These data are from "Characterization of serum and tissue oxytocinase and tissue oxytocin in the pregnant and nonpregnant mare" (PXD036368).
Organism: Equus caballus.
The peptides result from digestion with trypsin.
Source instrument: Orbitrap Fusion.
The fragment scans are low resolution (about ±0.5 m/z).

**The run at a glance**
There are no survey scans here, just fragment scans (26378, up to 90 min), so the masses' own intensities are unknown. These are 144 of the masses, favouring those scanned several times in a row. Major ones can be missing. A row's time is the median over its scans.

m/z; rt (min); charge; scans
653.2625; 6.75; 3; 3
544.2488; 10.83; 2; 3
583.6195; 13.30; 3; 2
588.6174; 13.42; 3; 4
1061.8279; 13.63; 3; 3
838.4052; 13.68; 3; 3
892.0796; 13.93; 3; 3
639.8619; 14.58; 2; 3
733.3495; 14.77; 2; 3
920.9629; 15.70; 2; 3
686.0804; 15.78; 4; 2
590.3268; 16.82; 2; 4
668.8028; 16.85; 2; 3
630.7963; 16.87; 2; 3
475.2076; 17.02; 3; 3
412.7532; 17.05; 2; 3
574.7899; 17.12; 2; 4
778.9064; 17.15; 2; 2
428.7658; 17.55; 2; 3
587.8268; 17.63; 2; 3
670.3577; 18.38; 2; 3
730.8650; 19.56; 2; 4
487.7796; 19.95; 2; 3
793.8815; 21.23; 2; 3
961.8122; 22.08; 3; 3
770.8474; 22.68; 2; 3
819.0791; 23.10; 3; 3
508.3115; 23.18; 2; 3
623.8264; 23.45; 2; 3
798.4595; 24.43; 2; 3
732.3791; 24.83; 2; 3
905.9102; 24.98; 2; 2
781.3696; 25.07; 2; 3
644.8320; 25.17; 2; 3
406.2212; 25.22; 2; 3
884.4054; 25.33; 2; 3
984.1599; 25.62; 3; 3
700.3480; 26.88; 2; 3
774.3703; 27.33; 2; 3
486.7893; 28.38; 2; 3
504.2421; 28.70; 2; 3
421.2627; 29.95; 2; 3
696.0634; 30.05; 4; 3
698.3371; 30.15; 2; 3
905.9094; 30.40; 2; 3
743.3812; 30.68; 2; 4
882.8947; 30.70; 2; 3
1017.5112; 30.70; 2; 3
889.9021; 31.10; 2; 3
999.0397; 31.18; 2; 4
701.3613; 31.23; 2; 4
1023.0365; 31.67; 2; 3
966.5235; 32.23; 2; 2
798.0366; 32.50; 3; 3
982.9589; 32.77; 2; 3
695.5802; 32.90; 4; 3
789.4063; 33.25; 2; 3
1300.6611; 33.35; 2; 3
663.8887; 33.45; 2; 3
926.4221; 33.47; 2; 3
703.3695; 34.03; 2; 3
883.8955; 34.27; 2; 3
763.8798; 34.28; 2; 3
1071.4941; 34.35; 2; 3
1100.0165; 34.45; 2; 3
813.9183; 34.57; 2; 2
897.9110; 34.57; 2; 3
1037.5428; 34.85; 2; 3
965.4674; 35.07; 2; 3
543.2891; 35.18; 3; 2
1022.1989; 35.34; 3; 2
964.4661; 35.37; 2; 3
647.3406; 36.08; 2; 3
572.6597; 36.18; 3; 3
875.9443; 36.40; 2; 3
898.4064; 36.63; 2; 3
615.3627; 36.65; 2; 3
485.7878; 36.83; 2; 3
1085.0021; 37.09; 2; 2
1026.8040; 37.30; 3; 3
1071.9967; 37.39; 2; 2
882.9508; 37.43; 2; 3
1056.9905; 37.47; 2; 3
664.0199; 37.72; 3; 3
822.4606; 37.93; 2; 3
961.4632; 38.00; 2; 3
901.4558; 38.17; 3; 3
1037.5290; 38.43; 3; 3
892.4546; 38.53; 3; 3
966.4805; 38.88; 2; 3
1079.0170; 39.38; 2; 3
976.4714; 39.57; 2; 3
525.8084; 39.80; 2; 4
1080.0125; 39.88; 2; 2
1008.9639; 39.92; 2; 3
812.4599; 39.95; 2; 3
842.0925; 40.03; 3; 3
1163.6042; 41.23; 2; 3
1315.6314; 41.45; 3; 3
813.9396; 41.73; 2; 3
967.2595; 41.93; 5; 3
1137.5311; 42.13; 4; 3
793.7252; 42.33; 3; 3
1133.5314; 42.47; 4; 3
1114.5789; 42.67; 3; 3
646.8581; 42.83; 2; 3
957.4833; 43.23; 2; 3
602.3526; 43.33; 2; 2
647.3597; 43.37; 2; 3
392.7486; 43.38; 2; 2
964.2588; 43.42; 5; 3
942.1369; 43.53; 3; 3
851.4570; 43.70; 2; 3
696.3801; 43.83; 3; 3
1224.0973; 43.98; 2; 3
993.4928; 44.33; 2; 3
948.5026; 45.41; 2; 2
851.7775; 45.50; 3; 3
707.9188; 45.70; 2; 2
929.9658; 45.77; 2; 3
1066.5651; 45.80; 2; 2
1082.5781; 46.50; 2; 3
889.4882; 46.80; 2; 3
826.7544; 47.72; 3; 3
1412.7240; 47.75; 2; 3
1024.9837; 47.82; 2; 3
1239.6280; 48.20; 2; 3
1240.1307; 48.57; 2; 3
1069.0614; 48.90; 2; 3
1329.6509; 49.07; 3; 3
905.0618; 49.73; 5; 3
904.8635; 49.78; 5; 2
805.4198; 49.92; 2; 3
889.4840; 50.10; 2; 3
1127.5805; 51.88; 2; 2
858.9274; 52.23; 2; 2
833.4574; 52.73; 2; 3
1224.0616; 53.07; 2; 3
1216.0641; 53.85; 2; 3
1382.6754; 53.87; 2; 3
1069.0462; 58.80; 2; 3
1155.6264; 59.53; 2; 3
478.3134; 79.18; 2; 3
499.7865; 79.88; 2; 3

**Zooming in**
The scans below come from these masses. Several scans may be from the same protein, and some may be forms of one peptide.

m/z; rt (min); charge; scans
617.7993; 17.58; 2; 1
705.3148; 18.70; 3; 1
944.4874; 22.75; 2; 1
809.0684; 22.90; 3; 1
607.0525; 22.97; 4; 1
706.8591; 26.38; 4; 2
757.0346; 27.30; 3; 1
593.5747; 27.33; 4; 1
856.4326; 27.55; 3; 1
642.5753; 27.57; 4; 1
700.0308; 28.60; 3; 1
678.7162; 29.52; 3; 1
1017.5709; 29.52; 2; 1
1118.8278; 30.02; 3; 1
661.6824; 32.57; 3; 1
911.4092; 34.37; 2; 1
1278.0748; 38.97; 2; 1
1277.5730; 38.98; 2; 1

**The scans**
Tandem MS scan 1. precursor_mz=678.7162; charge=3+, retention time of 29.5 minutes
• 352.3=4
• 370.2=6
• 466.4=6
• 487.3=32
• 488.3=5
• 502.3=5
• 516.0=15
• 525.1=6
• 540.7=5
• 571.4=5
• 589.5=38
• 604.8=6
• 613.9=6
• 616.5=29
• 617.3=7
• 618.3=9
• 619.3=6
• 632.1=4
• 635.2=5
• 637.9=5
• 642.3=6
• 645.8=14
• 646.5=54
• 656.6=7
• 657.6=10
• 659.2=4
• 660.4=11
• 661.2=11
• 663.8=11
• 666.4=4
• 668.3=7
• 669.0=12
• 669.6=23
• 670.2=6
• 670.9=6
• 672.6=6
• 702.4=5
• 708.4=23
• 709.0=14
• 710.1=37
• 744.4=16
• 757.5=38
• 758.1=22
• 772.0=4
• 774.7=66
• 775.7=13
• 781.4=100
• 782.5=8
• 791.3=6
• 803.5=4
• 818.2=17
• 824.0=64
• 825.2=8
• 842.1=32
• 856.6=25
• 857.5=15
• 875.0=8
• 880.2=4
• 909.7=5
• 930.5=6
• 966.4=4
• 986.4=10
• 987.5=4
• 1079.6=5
Ions assigned: y4 (487.3) | y5 +E (616.5) | y6 +Q (744.4) | y8 +EI (986.4) | b11^2+ (589.5) | b12^2+ +I (645.8) | b13^2+ +Q (710.1) | b14^2+ +E (774.7) | b16^2+ +PN (880.2) | b10-H2O^2+ (516.0) | y4 isotope (488.3) | y8 isotope (987.5)
ID: LRPIPITASVEIQEPNTR
Estimated confidence: 99%
Lower-ranked matches: none

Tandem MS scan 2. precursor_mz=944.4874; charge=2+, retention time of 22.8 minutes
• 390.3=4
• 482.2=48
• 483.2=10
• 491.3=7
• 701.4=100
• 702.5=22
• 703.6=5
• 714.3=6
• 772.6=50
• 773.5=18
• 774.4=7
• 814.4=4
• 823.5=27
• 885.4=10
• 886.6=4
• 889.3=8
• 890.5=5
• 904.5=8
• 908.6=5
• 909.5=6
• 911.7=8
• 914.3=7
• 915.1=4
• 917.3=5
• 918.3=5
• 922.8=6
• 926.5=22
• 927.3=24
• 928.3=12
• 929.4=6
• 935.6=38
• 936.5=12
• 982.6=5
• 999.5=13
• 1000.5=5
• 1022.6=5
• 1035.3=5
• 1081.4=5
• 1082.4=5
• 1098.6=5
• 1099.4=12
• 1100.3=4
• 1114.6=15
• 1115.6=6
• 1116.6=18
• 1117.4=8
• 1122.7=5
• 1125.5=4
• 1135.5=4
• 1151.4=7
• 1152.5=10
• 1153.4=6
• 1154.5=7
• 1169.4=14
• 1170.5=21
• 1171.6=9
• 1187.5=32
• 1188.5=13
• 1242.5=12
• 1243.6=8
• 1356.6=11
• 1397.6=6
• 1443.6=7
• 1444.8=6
Ions assigned: y4 (390.3) | y5 +T (491.3) | y7 +PI (701.4) | y8 +A (772.6) | y9 +L (885.4) | y10 +N (999.5) | y11 +D (1114.6) | y12 +Q (1242.5) | y13 +N (1356.6) | y14 +S (1443.6) | y16^2+ +TT (823.5) | b8 (889.3) | b10 +NL (1116.6) | b11 +A (1187.5) | b13 +PI (1397.6) | y10-NH3 (982.6) | b10-H2O (1098.6) | b10-NH3 (1099.4) | b11-H2O (1169.4) | b11-NH3 (1170.5) | precursor-H2O^2+ (935.6) | y7 isotope (702.5) | y8 isotope (773.5) | y9 isotope (886.6) | y10 isotope (1000.5) | b10-NH3 isotope (1100.3) | y11 isotope (1115.6) | b10 isotope (1117.4) | b11-NH3 isotope (1171.6) | b11 isotope (1188.5) | y12 isotope (1243.6) | y14 isotope (1444.8)
ID: LETTSNQDNLAPITATAK
Estimated confidence: 99%
Lower-ranked matches: none

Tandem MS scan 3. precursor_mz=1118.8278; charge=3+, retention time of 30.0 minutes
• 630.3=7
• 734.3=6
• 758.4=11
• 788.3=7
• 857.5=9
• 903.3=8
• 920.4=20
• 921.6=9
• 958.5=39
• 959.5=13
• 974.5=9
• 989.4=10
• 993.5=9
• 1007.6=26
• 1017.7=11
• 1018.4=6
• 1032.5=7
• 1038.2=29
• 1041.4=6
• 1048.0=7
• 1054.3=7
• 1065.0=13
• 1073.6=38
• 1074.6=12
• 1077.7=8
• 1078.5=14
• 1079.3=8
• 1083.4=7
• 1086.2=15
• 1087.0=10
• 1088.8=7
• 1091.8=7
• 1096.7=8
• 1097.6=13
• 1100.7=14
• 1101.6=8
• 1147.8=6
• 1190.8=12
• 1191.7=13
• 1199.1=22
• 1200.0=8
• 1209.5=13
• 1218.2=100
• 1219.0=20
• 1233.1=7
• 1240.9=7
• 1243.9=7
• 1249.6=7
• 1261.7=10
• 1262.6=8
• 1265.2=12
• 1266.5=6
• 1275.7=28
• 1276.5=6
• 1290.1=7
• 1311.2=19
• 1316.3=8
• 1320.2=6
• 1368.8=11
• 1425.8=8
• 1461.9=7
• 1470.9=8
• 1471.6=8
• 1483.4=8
Ions assigned: y7 (630.3) | y8 +Q (758.4) | y9 +V (857.5) | y10 +T (958.5) | y13 +M[Oxidation]GV (1261.7) | y18^2+ (974.5) | y23^2+ (1218.2) | y24^2+ +D (1275.7) | y25^2+ +A (1311.2) | y26^2+ +D (1368.8) | y27^2+ +N (1425.8) | y28^2+ +D (1483.4) | b6 (734.3) | b8 +AD (920.4) | b21^2+ (1199.1) | b22^2+ +T (1249.6) | b26^2+ (1470.9) | y12-NH3 (1097.6) | y20-H2O^2+ (1073.6) | b8-NH3 (903.3) | b23-H2O^2+ (1290.1) | a9 or y28^3+ (989.4) | b8 isotope (921.6) | y10 isotope (959.5) | y13 isotope (1262.6)
ID: IEFDNDADPSSESKEDQWM[Oxidation]GVTVQSQGPGGK
Estimated confidence: 99%
Lower-ranked matches: none

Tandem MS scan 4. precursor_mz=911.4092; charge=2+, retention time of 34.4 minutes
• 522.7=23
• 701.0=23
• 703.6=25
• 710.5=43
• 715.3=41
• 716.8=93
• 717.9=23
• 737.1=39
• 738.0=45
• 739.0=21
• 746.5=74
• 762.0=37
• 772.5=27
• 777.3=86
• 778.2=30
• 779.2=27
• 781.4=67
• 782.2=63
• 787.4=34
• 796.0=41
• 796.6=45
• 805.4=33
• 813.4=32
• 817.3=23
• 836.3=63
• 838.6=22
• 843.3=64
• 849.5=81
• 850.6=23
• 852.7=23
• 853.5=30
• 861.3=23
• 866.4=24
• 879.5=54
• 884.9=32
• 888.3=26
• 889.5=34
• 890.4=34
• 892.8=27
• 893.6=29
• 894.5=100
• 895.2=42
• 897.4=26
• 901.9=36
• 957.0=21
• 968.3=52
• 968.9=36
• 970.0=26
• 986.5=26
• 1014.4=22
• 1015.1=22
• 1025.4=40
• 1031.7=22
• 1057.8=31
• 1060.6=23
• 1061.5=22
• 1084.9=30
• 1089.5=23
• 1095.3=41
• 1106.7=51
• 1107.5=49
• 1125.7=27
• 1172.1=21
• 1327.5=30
Ions assigned: y7 (836.3) | y10 +SIA (1107.5) | y12 +GY (1327.5) | y13^2+ +F (738.0) | b6 (715.3) | b9 +SIA (986.5) | y10-H2O (1089.5) | b8-H2O (897.4)
ID: SPYFGYSIAGNM[Oxidation]DLDR
Estimated confidence: 90%
Lower-ranked matches: none

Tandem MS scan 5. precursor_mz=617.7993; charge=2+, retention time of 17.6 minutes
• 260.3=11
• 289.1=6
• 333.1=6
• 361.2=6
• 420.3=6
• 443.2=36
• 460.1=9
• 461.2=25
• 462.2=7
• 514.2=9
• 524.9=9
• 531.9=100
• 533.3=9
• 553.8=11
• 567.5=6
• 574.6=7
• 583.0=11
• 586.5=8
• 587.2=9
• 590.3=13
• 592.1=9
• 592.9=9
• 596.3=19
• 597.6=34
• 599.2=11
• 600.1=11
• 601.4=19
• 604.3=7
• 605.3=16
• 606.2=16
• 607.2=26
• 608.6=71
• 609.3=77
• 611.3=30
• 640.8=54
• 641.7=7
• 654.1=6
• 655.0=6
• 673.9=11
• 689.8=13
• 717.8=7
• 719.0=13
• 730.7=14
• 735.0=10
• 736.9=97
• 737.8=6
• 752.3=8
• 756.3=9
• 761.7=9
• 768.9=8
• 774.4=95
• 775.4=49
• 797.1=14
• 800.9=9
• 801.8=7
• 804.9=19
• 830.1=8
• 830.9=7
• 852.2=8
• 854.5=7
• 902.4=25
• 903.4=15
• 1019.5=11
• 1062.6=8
Ions assigned: y2 +LK (260.3) | y3 +C[Carbamidomethyl] (420.3) | y4 +I (533.3) | y5 +G (590.3) | y7 +PS (774.4) | y9 +GA (902.4) | y10 +C[Carbamidomethyl] (1062.6) | y10^2+ (531.9) | y11^2+ +A (567.5) | b3 +TAC[Carbamidomethyl] (333.1) | b5 +GA (461.2) | y7-H2O (756.3) | b5-H2O (443.2) | precursor-H2O^2+ (609.3) | b5 isotope (462.2) | y7 isotope (775.4) | y9 isotope (903.4)
ID: TAC[Carbamidomethyl]GAPSGIC[Carbamidomethyl]LK
Estimated confidence: 99%
Lower-ranked matches: none

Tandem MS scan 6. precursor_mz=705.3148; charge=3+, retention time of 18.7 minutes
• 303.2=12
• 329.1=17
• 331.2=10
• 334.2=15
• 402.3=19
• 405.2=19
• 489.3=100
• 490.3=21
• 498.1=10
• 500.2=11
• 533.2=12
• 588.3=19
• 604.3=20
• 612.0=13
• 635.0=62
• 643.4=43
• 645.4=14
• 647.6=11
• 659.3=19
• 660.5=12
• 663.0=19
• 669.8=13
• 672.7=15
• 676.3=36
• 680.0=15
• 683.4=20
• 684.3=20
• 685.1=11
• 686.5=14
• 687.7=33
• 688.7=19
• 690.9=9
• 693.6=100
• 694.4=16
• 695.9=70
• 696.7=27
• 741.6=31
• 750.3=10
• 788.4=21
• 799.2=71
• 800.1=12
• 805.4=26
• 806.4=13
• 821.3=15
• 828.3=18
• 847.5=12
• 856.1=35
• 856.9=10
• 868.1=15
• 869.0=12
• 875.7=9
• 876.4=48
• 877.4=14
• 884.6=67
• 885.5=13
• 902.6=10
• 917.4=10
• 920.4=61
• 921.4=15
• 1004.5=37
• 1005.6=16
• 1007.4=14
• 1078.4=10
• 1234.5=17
Ions assigned: y10^2+ (635.0) | y12^2+ +NV (741.6) | y13^2+ +D (799.2) | y13^3+ (533.2) | y14^2+ +N (856.1) | y15^2+ +G (884.6) | y16^3+ +C[Carbamidomethyl] (643.4) | b11^2+ (604.3) | b3-H2O (329.1) | b5-H2O (500.2) | b8-H2O (828.3)
ID: EGC[Carbamidomethyl]GNDNVC[Carbamidomethyl]NSNLKLEYK
Estimated confidence: 99%
Lower-ranked matches: none

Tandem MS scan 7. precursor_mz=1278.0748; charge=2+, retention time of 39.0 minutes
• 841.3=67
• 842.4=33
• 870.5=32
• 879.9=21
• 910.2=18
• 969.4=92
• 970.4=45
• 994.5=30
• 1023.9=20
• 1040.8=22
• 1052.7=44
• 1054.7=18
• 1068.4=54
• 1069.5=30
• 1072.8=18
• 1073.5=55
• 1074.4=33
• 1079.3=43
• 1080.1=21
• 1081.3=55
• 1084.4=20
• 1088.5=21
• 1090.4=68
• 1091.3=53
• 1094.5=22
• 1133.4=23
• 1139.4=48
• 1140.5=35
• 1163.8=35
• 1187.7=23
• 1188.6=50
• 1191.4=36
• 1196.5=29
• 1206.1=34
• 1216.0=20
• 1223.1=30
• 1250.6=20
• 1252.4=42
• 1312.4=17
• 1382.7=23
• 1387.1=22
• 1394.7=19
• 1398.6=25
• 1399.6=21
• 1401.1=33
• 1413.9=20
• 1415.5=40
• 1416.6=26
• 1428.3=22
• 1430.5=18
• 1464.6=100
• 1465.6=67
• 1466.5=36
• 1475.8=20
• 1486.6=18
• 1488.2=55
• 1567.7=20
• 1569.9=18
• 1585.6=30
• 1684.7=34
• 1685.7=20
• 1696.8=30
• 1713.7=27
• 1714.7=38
Ions assigned: y7 (841.3) | y9 +GA (969.4) | y10 +V (1068.4) | y11 +A (1139.4) | y12 +I (1252.4) | y14 +PD (1464.6) | y16 +GY (1684.7) | b8 (870.5) | b10 +GY (1090.4) | b13 +PDI (1415.5) | b14 +A (1486.6) | b15 +V (1585.6) | b17 +GA (1713.7) | b13-NH3 (1398.6) | b15-H2O (1567.7) | y7 isotope (842.4) | y9 isotope (970.4) | y10 isotope (1069.5) | b10 isotope (1091.3) | y11 isotope (1140.5) | b13-NH3 isotope (1399.6) | b13 isotope (1416.6) | y14 isotope (1465.6) | y16 isotope (1685.7)
ID: NIGDINQDGYPDIAVGAPYDDM[Oxidation]GK isolated at M+1
Estimated confidence: 75%
Lower-ranked matches: NIGDINQDGYPDIAVGAP[Oxidation]YDDMGK isolated at M+1, 15%
Localization is not certain.

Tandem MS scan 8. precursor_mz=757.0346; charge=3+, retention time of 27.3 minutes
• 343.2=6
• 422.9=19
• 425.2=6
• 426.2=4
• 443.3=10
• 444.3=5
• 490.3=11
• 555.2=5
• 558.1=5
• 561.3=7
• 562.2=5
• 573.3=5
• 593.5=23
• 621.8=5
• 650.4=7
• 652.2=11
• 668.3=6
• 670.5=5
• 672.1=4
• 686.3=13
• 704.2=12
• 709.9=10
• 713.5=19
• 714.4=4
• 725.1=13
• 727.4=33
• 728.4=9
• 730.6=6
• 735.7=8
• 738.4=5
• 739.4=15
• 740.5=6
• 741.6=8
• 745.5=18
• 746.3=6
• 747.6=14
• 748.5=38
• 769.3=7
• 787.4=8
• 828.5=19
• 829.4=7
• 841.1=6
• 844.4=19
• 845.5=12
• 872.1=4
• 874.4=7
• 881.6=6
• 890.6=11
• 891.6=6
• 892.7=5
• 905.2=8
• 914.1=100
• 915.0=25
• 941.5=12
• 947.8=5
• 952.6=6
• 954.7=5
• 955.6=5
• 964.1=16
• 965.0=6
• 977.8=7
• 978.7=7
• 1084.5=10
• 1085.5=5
Ions assigned: y3 +PAR (343.2) | y4 +F (490.3) | y5 +A (561.3) | y7 +PW (844.4) | y7^2+ (422.9) | y10^2+ +PDE (593.5) | y16^2+ (914.1) | y18^3+ +TQ (686.3) | y19^3+ +A (709.9) | b5 (443.3) | b11 (1084.5) | b14^2+ +PDE (713.5) | b17^2+ +PWA (890.6) | b18^2+ +F (964.1) | y20-H2O^3+ (727.4) | b5-H2O (425.2) | b7-NH3 or y17^3+ (652.2) | y7 isotope (845.5) | b11 isotope (1085.5)
ID: AAATQPEAKDTPDEPWAFPAR
Estimated confidence: 90%
Lower-ranked matches: none

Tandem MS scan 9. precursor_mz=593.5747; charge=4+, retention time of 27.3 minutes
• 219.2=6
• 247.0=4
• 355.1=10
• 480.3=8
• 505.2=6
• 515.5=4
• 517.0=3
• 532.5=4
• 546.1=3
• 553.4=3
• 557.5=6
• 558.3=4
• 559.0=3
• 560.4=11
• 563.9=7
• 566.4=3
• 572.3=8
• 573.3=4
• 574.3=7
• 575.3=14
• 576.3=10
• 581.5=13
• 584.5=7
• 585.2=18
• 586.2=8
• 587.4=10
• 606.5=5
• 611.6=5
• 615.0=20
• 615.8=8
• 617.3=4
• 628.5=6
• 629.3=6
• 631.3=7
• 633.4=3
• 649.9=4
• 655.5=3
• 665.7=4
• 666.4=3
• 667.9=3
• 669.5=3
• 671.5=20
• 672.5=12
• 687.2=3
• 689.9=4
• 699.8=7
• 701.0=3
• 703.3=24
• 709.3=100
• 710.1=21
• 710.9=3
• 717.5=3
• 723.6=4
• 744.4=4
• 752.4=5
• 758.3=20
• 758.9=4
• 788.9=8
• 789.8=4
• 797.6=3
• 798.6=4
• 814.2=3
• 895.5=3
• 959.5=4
Ions assigned: y11^2+ (615.0) | y20^3+ (709.3) | y21^3+ +F (758.3) | b2 +VF (247.0) | b6 (717.5) | b11^2+ (572.3) | a2 (219.2)
ID: VFIYHGAANGINTKPTQILEGK
Estimated confidence: 99%
Lower-ranked matches: none

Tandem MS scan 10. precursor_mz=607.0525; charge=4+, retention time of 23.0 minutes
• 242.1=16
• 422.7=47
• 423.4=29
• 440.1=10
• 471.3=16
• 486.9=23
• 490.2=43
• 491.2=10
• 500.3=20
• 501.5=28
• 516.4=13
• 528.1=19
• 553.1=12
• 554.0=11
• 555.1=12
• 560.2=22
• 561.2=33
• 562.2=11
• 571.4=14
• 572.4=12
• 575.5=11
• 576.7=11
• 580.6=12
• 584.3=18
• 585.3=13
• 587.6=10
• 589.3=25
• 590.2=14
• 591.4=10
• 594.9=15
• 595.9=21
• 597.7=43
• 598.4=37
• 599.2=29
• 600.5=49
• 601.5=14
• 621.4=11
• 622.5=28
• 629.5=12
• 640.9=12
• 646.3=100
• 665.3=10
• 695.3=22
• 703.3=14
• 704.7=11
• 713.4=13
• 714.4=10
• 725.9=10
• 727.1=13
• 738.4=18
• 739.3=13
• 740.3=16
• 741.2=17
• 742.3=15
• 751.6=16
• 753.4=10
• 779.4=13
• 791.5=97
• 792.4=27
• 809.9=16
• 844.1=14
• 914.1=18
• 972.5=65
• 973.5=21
Relative to scan 8, this peptide measures about 156.10 Da heavier. Shared peaks include that scan's y4, y5, y7^2+ and y16^2+. Shifted by that mass, divided by the ion's charge: that scan's b14^2+ to 791.5 (b15^2+ here).
Ions assigned: y4 (490.2) | y5 +A (561.2) | y7^2+ +PW (422.7) | y16^2+ (914.1) | b5 (471.3) | b14^2+ (727.1) | b15^2+ +E (791.5) | b18^3+ or y17-H2O^3+ (646.3) | y4 isotope (491.2) | y5 isotope (562.2)
ID: RAAATQPEAKDTPDEPWAFPAR
Estimated confidence: 90%
Lower-ranked matches: none

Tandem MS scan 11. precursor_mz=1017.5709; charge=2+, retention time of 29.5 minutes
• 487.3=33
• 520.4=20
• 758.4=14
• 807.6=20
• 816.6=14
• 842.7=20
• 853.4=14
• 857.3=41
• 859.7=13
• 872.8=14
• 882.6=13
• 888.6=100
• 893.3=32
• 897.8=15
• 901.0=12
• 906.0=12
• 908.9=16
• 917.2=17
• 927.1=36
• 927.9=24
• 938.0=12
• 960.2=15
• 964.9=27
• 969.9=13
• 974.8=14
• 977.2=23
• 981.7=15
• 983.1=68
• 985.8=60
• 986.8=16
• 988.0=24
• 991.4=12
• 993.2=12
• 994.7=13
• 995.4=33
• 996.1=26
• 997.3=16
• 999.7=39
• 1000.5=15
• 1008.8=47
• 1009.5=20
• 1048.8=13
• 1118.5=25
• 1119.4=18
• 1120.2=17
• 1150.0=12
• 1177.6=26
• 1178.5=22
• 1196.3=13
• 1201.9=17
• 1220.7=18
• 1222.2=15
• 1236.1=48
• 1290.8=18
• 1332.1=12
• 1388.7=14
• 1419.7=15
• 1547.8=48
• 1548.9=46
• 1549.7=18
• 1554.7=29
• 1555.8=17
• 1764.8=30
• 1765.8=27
Ions assigned: y4 (487.3) | y7 +IQE (857.3) | y14 (1554.7) | y16 +PI (1764.8) | b11 (1177.6) | b12 +I (1290.8) | b14 +QE (1547.8) | precursor-H2O^2+ (1008.8) | b11 isotope (1178.5) | b14 isotope (1548.9) | y14 isotope (1555.8) | y16 isotope (1765.8)
ID: LRPIPITASVEIQEPNTR
Estimated confidence: 90%
Lower-ranked matches: none

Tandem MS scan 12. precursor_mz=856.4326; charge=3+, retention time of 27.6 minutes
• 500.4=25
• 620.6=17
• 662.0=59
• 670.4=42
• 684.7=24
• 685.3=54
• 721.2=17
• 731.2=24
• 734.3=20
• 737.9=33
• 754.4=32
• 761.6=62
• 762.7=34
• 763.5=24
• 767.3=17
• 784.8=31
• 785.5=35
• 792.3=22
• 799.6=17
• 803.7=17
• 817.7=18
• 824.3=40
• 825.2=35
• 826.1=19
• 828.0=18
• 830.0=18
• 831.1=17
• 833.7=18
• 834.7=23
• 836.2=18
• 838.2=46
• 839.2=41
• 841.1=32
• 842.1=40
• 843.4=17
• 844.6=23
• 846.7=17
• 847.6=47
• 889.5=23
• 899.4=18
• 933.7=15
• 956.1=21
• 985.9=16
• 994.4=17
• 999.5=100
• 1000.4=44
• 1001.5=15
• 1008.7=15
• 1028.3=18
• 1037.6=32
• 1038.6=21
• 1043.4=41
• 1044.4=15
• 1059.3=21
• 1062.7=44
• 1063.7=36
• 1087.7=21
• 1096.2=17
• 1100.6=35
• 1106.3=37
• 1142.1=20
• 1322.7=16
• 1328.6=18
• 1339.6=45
Ions assigned: y8 (999.5) | y8^2+ (500.4) | y9 +T (1100.6) | y11 +EV (1328.6) | y16^2+ (956.1) | y17^2+ +Y (1037.6) | y18^2+ +H (1106.3) | y18^3+ (737.9) | y19^3+ +A (761.6) | b8 (1043.4) | b10^2+ +PV (620.6) | b11^2+ +E (684.7) | b12^2+ +V (734.3) | b13^2+ +T (784.8) | b14^2+ +P (833.7) | y8 isotope (1000.4) | b8 isotope (1044.4)
ID: VWAHYEEQPVEVTPVLEEKER
Estimated confidence: 99%
Lower-ranked matches: none

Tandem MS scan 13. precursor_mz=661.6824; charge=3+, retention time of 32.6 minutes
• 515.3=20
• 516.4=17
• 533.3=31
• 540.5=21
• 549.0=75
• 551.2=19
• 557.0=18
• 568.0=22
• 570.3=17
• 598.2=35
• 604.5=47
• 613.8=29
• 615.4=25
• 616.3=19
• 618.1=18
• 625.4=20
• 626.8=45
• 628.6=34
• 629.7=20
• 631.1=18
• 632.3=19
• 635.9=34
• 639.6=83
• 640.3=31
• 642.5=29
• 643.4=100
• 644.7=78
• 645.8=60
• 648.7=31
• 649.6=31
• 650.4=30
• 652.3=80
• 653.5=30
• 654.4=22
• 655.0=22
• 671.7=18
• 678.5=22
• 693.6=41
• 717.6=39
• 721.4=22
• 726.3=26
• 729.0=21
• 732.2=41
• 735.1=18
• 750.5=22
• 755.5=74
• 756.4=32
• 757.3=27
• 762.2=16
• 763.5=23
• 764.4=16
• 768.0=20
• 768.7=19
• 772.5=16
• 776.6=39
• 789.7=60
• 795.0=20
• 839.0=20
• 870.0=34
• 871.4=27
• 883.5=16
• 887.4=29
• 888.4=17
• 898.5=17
Ions assigned: y4 (515.3) | y5 +I (628.6) | y7 +NE (871.4) | y9^2+ +PQ (549.0) | y11^2+ +C[Carbamidomethyl]E (693.6) | y12^2+ +A (729.0) | b6 (598.2) | b8 +C[Carbamidomethyl]E (887.4) | b10^2+ +PQ (557.0) | b12^2+ +NE (678.5) | b13^2+ +I (735.1) | b8 isotope (888.4)
ID: GLDKIAC[Carbamidomethyl]EPQNEINLLR
Estimated confidence: 65%
Lower-ranked matches: none

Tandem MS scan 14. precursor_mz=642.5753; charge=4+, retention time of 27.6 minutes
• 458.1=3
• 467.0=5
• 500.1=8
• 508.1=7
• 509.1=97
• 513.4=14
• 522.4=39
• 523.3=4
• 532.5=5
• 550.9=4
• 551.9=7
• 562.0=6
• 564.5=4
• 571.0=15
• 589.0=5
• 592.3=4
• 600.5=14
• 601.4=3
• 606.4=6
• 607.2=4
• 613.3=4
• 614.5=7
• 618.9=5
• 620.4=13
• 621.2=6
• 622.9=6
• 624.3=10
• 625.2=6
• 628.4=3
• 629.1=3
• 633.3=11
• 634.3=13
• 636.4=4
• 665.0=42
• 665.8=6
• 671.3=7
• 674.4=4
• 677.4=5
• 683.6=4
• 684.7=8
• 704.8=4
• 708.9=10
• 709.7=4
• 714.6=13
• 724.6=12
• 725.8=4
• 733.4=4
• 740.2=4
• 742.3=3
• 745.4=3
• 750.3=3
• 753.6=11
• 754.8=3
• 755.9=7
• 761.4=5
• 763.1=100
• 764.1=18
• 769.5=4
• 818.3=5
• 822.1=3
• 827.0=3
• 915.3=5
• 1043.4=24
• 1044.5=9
Ions assigned: y10^2+ (600.5) | y11^2+ +E (665.0) | y12^2+ +V (714.6) | y13^2+ +P (763.1) | y13^3+ (509.1) | b7 (915.3) | b8 +Q (1043.4) | b8^2+ (522.4) | b9^2+ +P (571.0) | b10^2+ +V (620.4) | b8 isotope (1044.5)
ID: VWAHYEEQPVEVTPVLEEKER
Estimated confidence: 90%
Lower-ranked matches: none

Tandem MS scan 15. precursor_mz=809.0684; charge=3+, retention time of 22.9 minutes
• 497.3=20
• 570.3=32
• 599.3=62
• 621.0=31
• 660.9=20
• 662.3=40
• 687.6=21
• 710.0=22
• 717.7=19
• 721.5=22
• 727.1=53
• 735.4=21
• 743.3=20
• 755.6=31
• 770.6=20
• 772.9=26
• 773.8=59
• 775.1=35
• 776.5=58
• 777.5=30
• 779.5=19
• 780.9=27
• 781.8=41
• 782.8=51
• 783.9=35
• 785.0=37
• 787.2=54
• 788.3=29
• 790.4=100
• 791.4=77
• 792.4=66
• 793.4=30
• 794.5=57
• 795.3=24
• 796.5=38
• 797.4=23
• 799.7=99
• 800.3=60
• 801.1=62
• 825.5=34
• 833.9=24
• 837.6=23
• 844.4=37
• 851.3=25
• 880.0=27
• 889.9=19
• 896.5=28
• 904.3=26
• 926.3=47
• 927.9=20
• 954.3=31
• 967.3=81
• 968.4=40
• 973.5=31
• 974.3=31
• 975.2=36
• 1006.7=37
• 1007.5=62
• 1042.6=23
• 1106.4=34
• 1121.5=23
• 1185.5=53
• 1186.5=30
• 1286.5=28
Relative to scan 8, this peptide measures about 156.10 Da heavier. The peaks in common include scan 8's y7 and y19^3+. Shifted by that mass: scan 8's b5 to 599.3 (b6 here).
Ions assigned: y7 (844.4) | y8 +E (973.5) | y10 +PD (1185.5) | y11 +T (1286.5) | y14^2+ +AKD (801.1) | y19^3+ (710.0) | b6 (599.3) | b8 +PE (825.5) | b9 +A (896.5) | b11^2+ +KD (570.3) | b12^2+ +T (621.0) | b14^2+ +PD (727.1) | b11-H2O (1121.5) | y10 isotope (1186.5)
ID: RAAATQPEAKDTPDEPWAFPAR
Estimated confidence: 90%
Lower-ranked matches: none

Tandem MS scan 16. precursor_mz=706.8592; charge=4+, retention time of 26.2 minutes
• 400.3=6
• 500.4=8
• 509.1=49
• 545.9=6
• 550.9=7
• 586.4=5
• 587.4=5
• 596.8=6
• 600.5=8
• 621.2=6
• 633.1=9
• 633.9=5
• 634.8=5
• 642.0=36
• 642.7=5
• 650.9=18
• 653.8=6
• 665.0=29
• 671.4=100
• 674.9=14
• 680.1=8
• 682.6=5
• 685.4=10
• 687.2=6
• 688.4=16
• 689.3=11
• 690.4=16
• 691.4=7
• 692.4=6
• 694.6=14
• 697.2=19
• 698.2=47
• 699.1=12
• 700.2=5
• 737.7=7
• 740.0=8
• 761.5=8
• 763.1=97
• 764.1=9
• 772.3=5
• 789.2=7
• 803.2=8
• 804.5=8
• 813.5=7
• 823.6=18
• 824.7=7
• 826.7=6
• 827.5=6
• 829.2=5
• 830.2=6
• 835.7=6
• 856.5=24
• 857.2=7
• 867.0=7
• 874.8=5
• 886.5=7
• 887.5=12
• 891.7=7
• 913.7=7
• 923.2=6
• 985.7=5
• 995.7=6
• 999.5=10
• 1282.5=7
Relative to scan 12, the neutral mass is about 257.13 Da heavier. The peaks in common include that scan's y8 and y8^2+. Moved by the same mass, divided by the ion's charge: that scan's b11^2+ to 813.5 (b13^2+ here), y18^3+ to 823.6 (y20^3+ here).
Ions assigned: y5 (690.4) | y8 +PVL (999.5) | y8^2+ (500.4) | y11^2+ +EVT (665.0) | y13^2+ +PV (763.1) | y13^3+ (509.1) | y15^2+ +EQ (891.7) | y20^3+ (823.6) | y21^3+ +V (856.5) | b10^2+ (650.9) | b13^2+ +PVE (813.5) | b16^3+ +VTP (642.0) | b17^3+ +V (674.9) | b10-H2O (1282.5) | b13-H2O^2+ (804.5) | y5 isotope (691.4)
ID: EKVWAHYEEQPVEVTPVLEEKER
Estimated confidence: 99%
Lower-ranked matches: none

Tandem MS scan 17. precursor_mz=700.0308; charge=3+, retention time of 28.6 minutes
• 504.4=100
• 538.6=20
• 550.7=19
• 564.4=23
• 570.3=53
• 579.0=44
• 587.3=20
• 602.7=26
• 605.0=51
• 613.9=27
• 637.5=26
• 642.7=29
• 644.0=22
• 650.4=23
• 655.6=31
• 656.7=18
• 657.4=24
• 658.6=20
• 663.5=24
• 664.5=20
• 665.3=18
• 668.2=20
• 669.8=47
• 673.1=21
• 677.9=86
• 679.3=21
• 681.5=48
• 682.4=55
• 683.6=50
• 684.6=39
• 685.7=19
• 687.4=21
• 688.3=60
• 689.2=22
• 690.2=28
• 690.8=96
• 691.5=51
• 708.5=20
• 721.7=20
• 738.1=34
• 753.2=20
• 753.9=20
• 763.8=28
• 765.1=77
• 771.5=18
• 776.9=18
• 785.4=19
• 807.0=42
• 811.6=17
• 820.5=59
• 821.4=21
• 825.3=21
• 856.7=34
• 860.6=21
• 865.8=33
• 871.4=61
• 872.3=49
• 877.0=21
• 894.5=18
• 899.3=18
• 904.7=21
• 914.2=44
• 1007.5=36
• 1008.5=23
Ions assigned: y5 (570.3) | y6 +S (657.4) | y7 +N (771.5) | b10^2+ (564.4) | b11^2+ +V (613.9) | b14^2+ +TNS (765.1) | b17^2+ +PSN (914.2)
ID: DQKDIALEITVTNSPSNPR
Estimated confidence: 90%
Lower-ranked matches: none

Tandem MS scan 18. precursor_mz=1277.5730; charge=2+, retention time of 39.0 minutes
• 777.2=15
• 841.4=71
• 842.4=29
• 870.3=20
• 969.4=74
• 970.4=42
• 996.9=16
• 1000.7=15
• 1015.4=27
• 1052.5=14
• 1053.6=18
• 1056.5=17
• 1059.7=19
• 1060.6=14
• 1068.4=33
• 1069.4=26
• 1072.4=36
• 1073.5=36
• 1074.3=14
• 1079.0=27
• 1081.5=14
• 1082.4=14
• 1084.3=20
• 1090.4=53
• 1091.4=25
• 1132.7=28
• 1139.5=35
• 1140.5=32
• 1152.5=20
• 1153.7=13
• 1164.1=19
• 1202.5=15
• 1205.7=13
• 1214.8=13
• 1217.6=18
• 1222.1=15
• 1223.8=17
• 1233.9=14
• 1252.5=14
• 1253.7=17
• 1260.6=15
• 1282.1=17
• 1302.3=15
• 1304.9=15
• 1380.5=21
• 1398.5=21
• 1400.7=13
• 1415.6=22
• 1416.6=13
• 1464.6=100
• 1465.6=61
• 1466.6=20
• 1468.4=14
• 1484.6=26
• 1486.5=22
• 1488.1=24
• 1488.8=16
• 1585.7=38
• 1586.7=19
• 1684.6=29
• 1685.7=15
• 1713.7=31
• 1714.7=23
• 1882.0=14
Ions assigned: y7 (841.4) | y9 +GA (969.4) | y10 +V (1068.4) | y11 +A (1139.5) | y12 +I (1252.5) | y14 +PD (1464.6) | y16 +GY (1684.6) | y22^2+ (1164.1) | b8 (870.3) | b10 +GY (1090.4) | b12 +PD (1302.3) | b13 +I (1415.6) | b14 +A (1486.5) | b15 +V (1585.7) | b17 +GA (1713.7) | b10-H2O (1072.4) | b10-NH3 (1073.5) | b13-NH3 (1398.5) | y9 isotope (970.4) | y10 isotope (1069.4) | b10-NH3 isotope (1074.3) | b10 isotope (1091.4) | b13 isotope (1416.6) | y14 isotope (1465.6) | b15 isotope (1586.7) | y16 isotope (1685.7) | b17 isotope (1714.7)
ID: NIGDINQDGYPDIAVGAPYDDM[Oxidation]GK
Estimated confidence: 90%
Lower-ranked matches: none

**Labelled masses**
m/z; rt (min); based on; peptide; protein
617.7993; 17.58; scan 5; TAC[Carbamidomethyl]GAPSGIC[Carbamidomethyl]LK; ITGA6
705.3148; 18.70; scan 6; EGC[Carbamidomethyl]GNDNVC[Carbamidomethyl]NSNLKLEYK; ITGA6
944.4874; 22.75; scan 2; LETTSNQDNLAPITATAK; ITGA6
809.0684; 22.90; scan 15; RAAATQPEAKDTPDEPWAFPAR; SND1
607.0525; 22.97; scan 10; RAAATQPEAKDTPDEPWAFPAR; SND1
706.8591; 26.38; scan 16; EKVWAHYEEQPVEVTPVLEEKER; SND1
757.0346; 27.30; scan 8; AAATQPEAKDTPDEPWAFPAR; SND1
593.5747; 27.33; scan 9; VFIYHGAANGINTKPTQILEGK; ITGA6
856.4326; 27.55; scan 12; VWAHYEEQPVEVTPVLEEKER; SND1
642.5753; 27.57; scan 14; VWAHYEEQPVEVTPVLEEKER; SND1
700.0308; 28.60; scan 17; DQKDIALEITVTNSPSNPR; ITGA6
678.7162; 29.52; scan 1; LRPIPITASVEIQEPNTR; ITGA6
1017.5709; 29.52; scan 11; LRPIPITASVEIQEPNTR; ITGA6
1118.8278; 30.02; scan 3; IEFDNDADPSSESKEDQWM[Oxidation]GVTVQSQGPGGK; ITGA6
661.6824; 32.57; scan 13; GLDKIAC[Carbamidomethyl]EPQNEINLLR (uncertain); ITGA6, if the peptide is right
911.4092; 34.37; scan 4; SPYFGYSIAGNM[Oxidation]DLDR; ITGA6
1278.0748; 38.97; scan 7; NIGDINQDGYPDIAVGAPYDDM[Oxidation]GK isolated at M+1 (site uncertain); ITGA6
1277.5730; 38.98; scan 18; NIGDINQDGYPDIAVGAPYDDM[Oxidation]GK; ITGA6

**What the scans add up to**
- Scans 1, 2, 3, 4, 5, 6, 7, 9, 11, 17 and 18: 9 peptides of Integrin alpha-6 (ITGA6, A0A9L0SUH9). These scans cover residues 97-127, 422-483, 526-537, 616-633, 663-680, 707-725 and 812-829 of its 1130 residues. Scan 13 may belong here too.
- Scans 8, 10, 12, 14, 15 and 16: 4 peptides of Staphylococcal nuclease domain-containing protein (SND1, F6PZ47). These scans cover residues 62-83 and 693-715 of its 947 residues.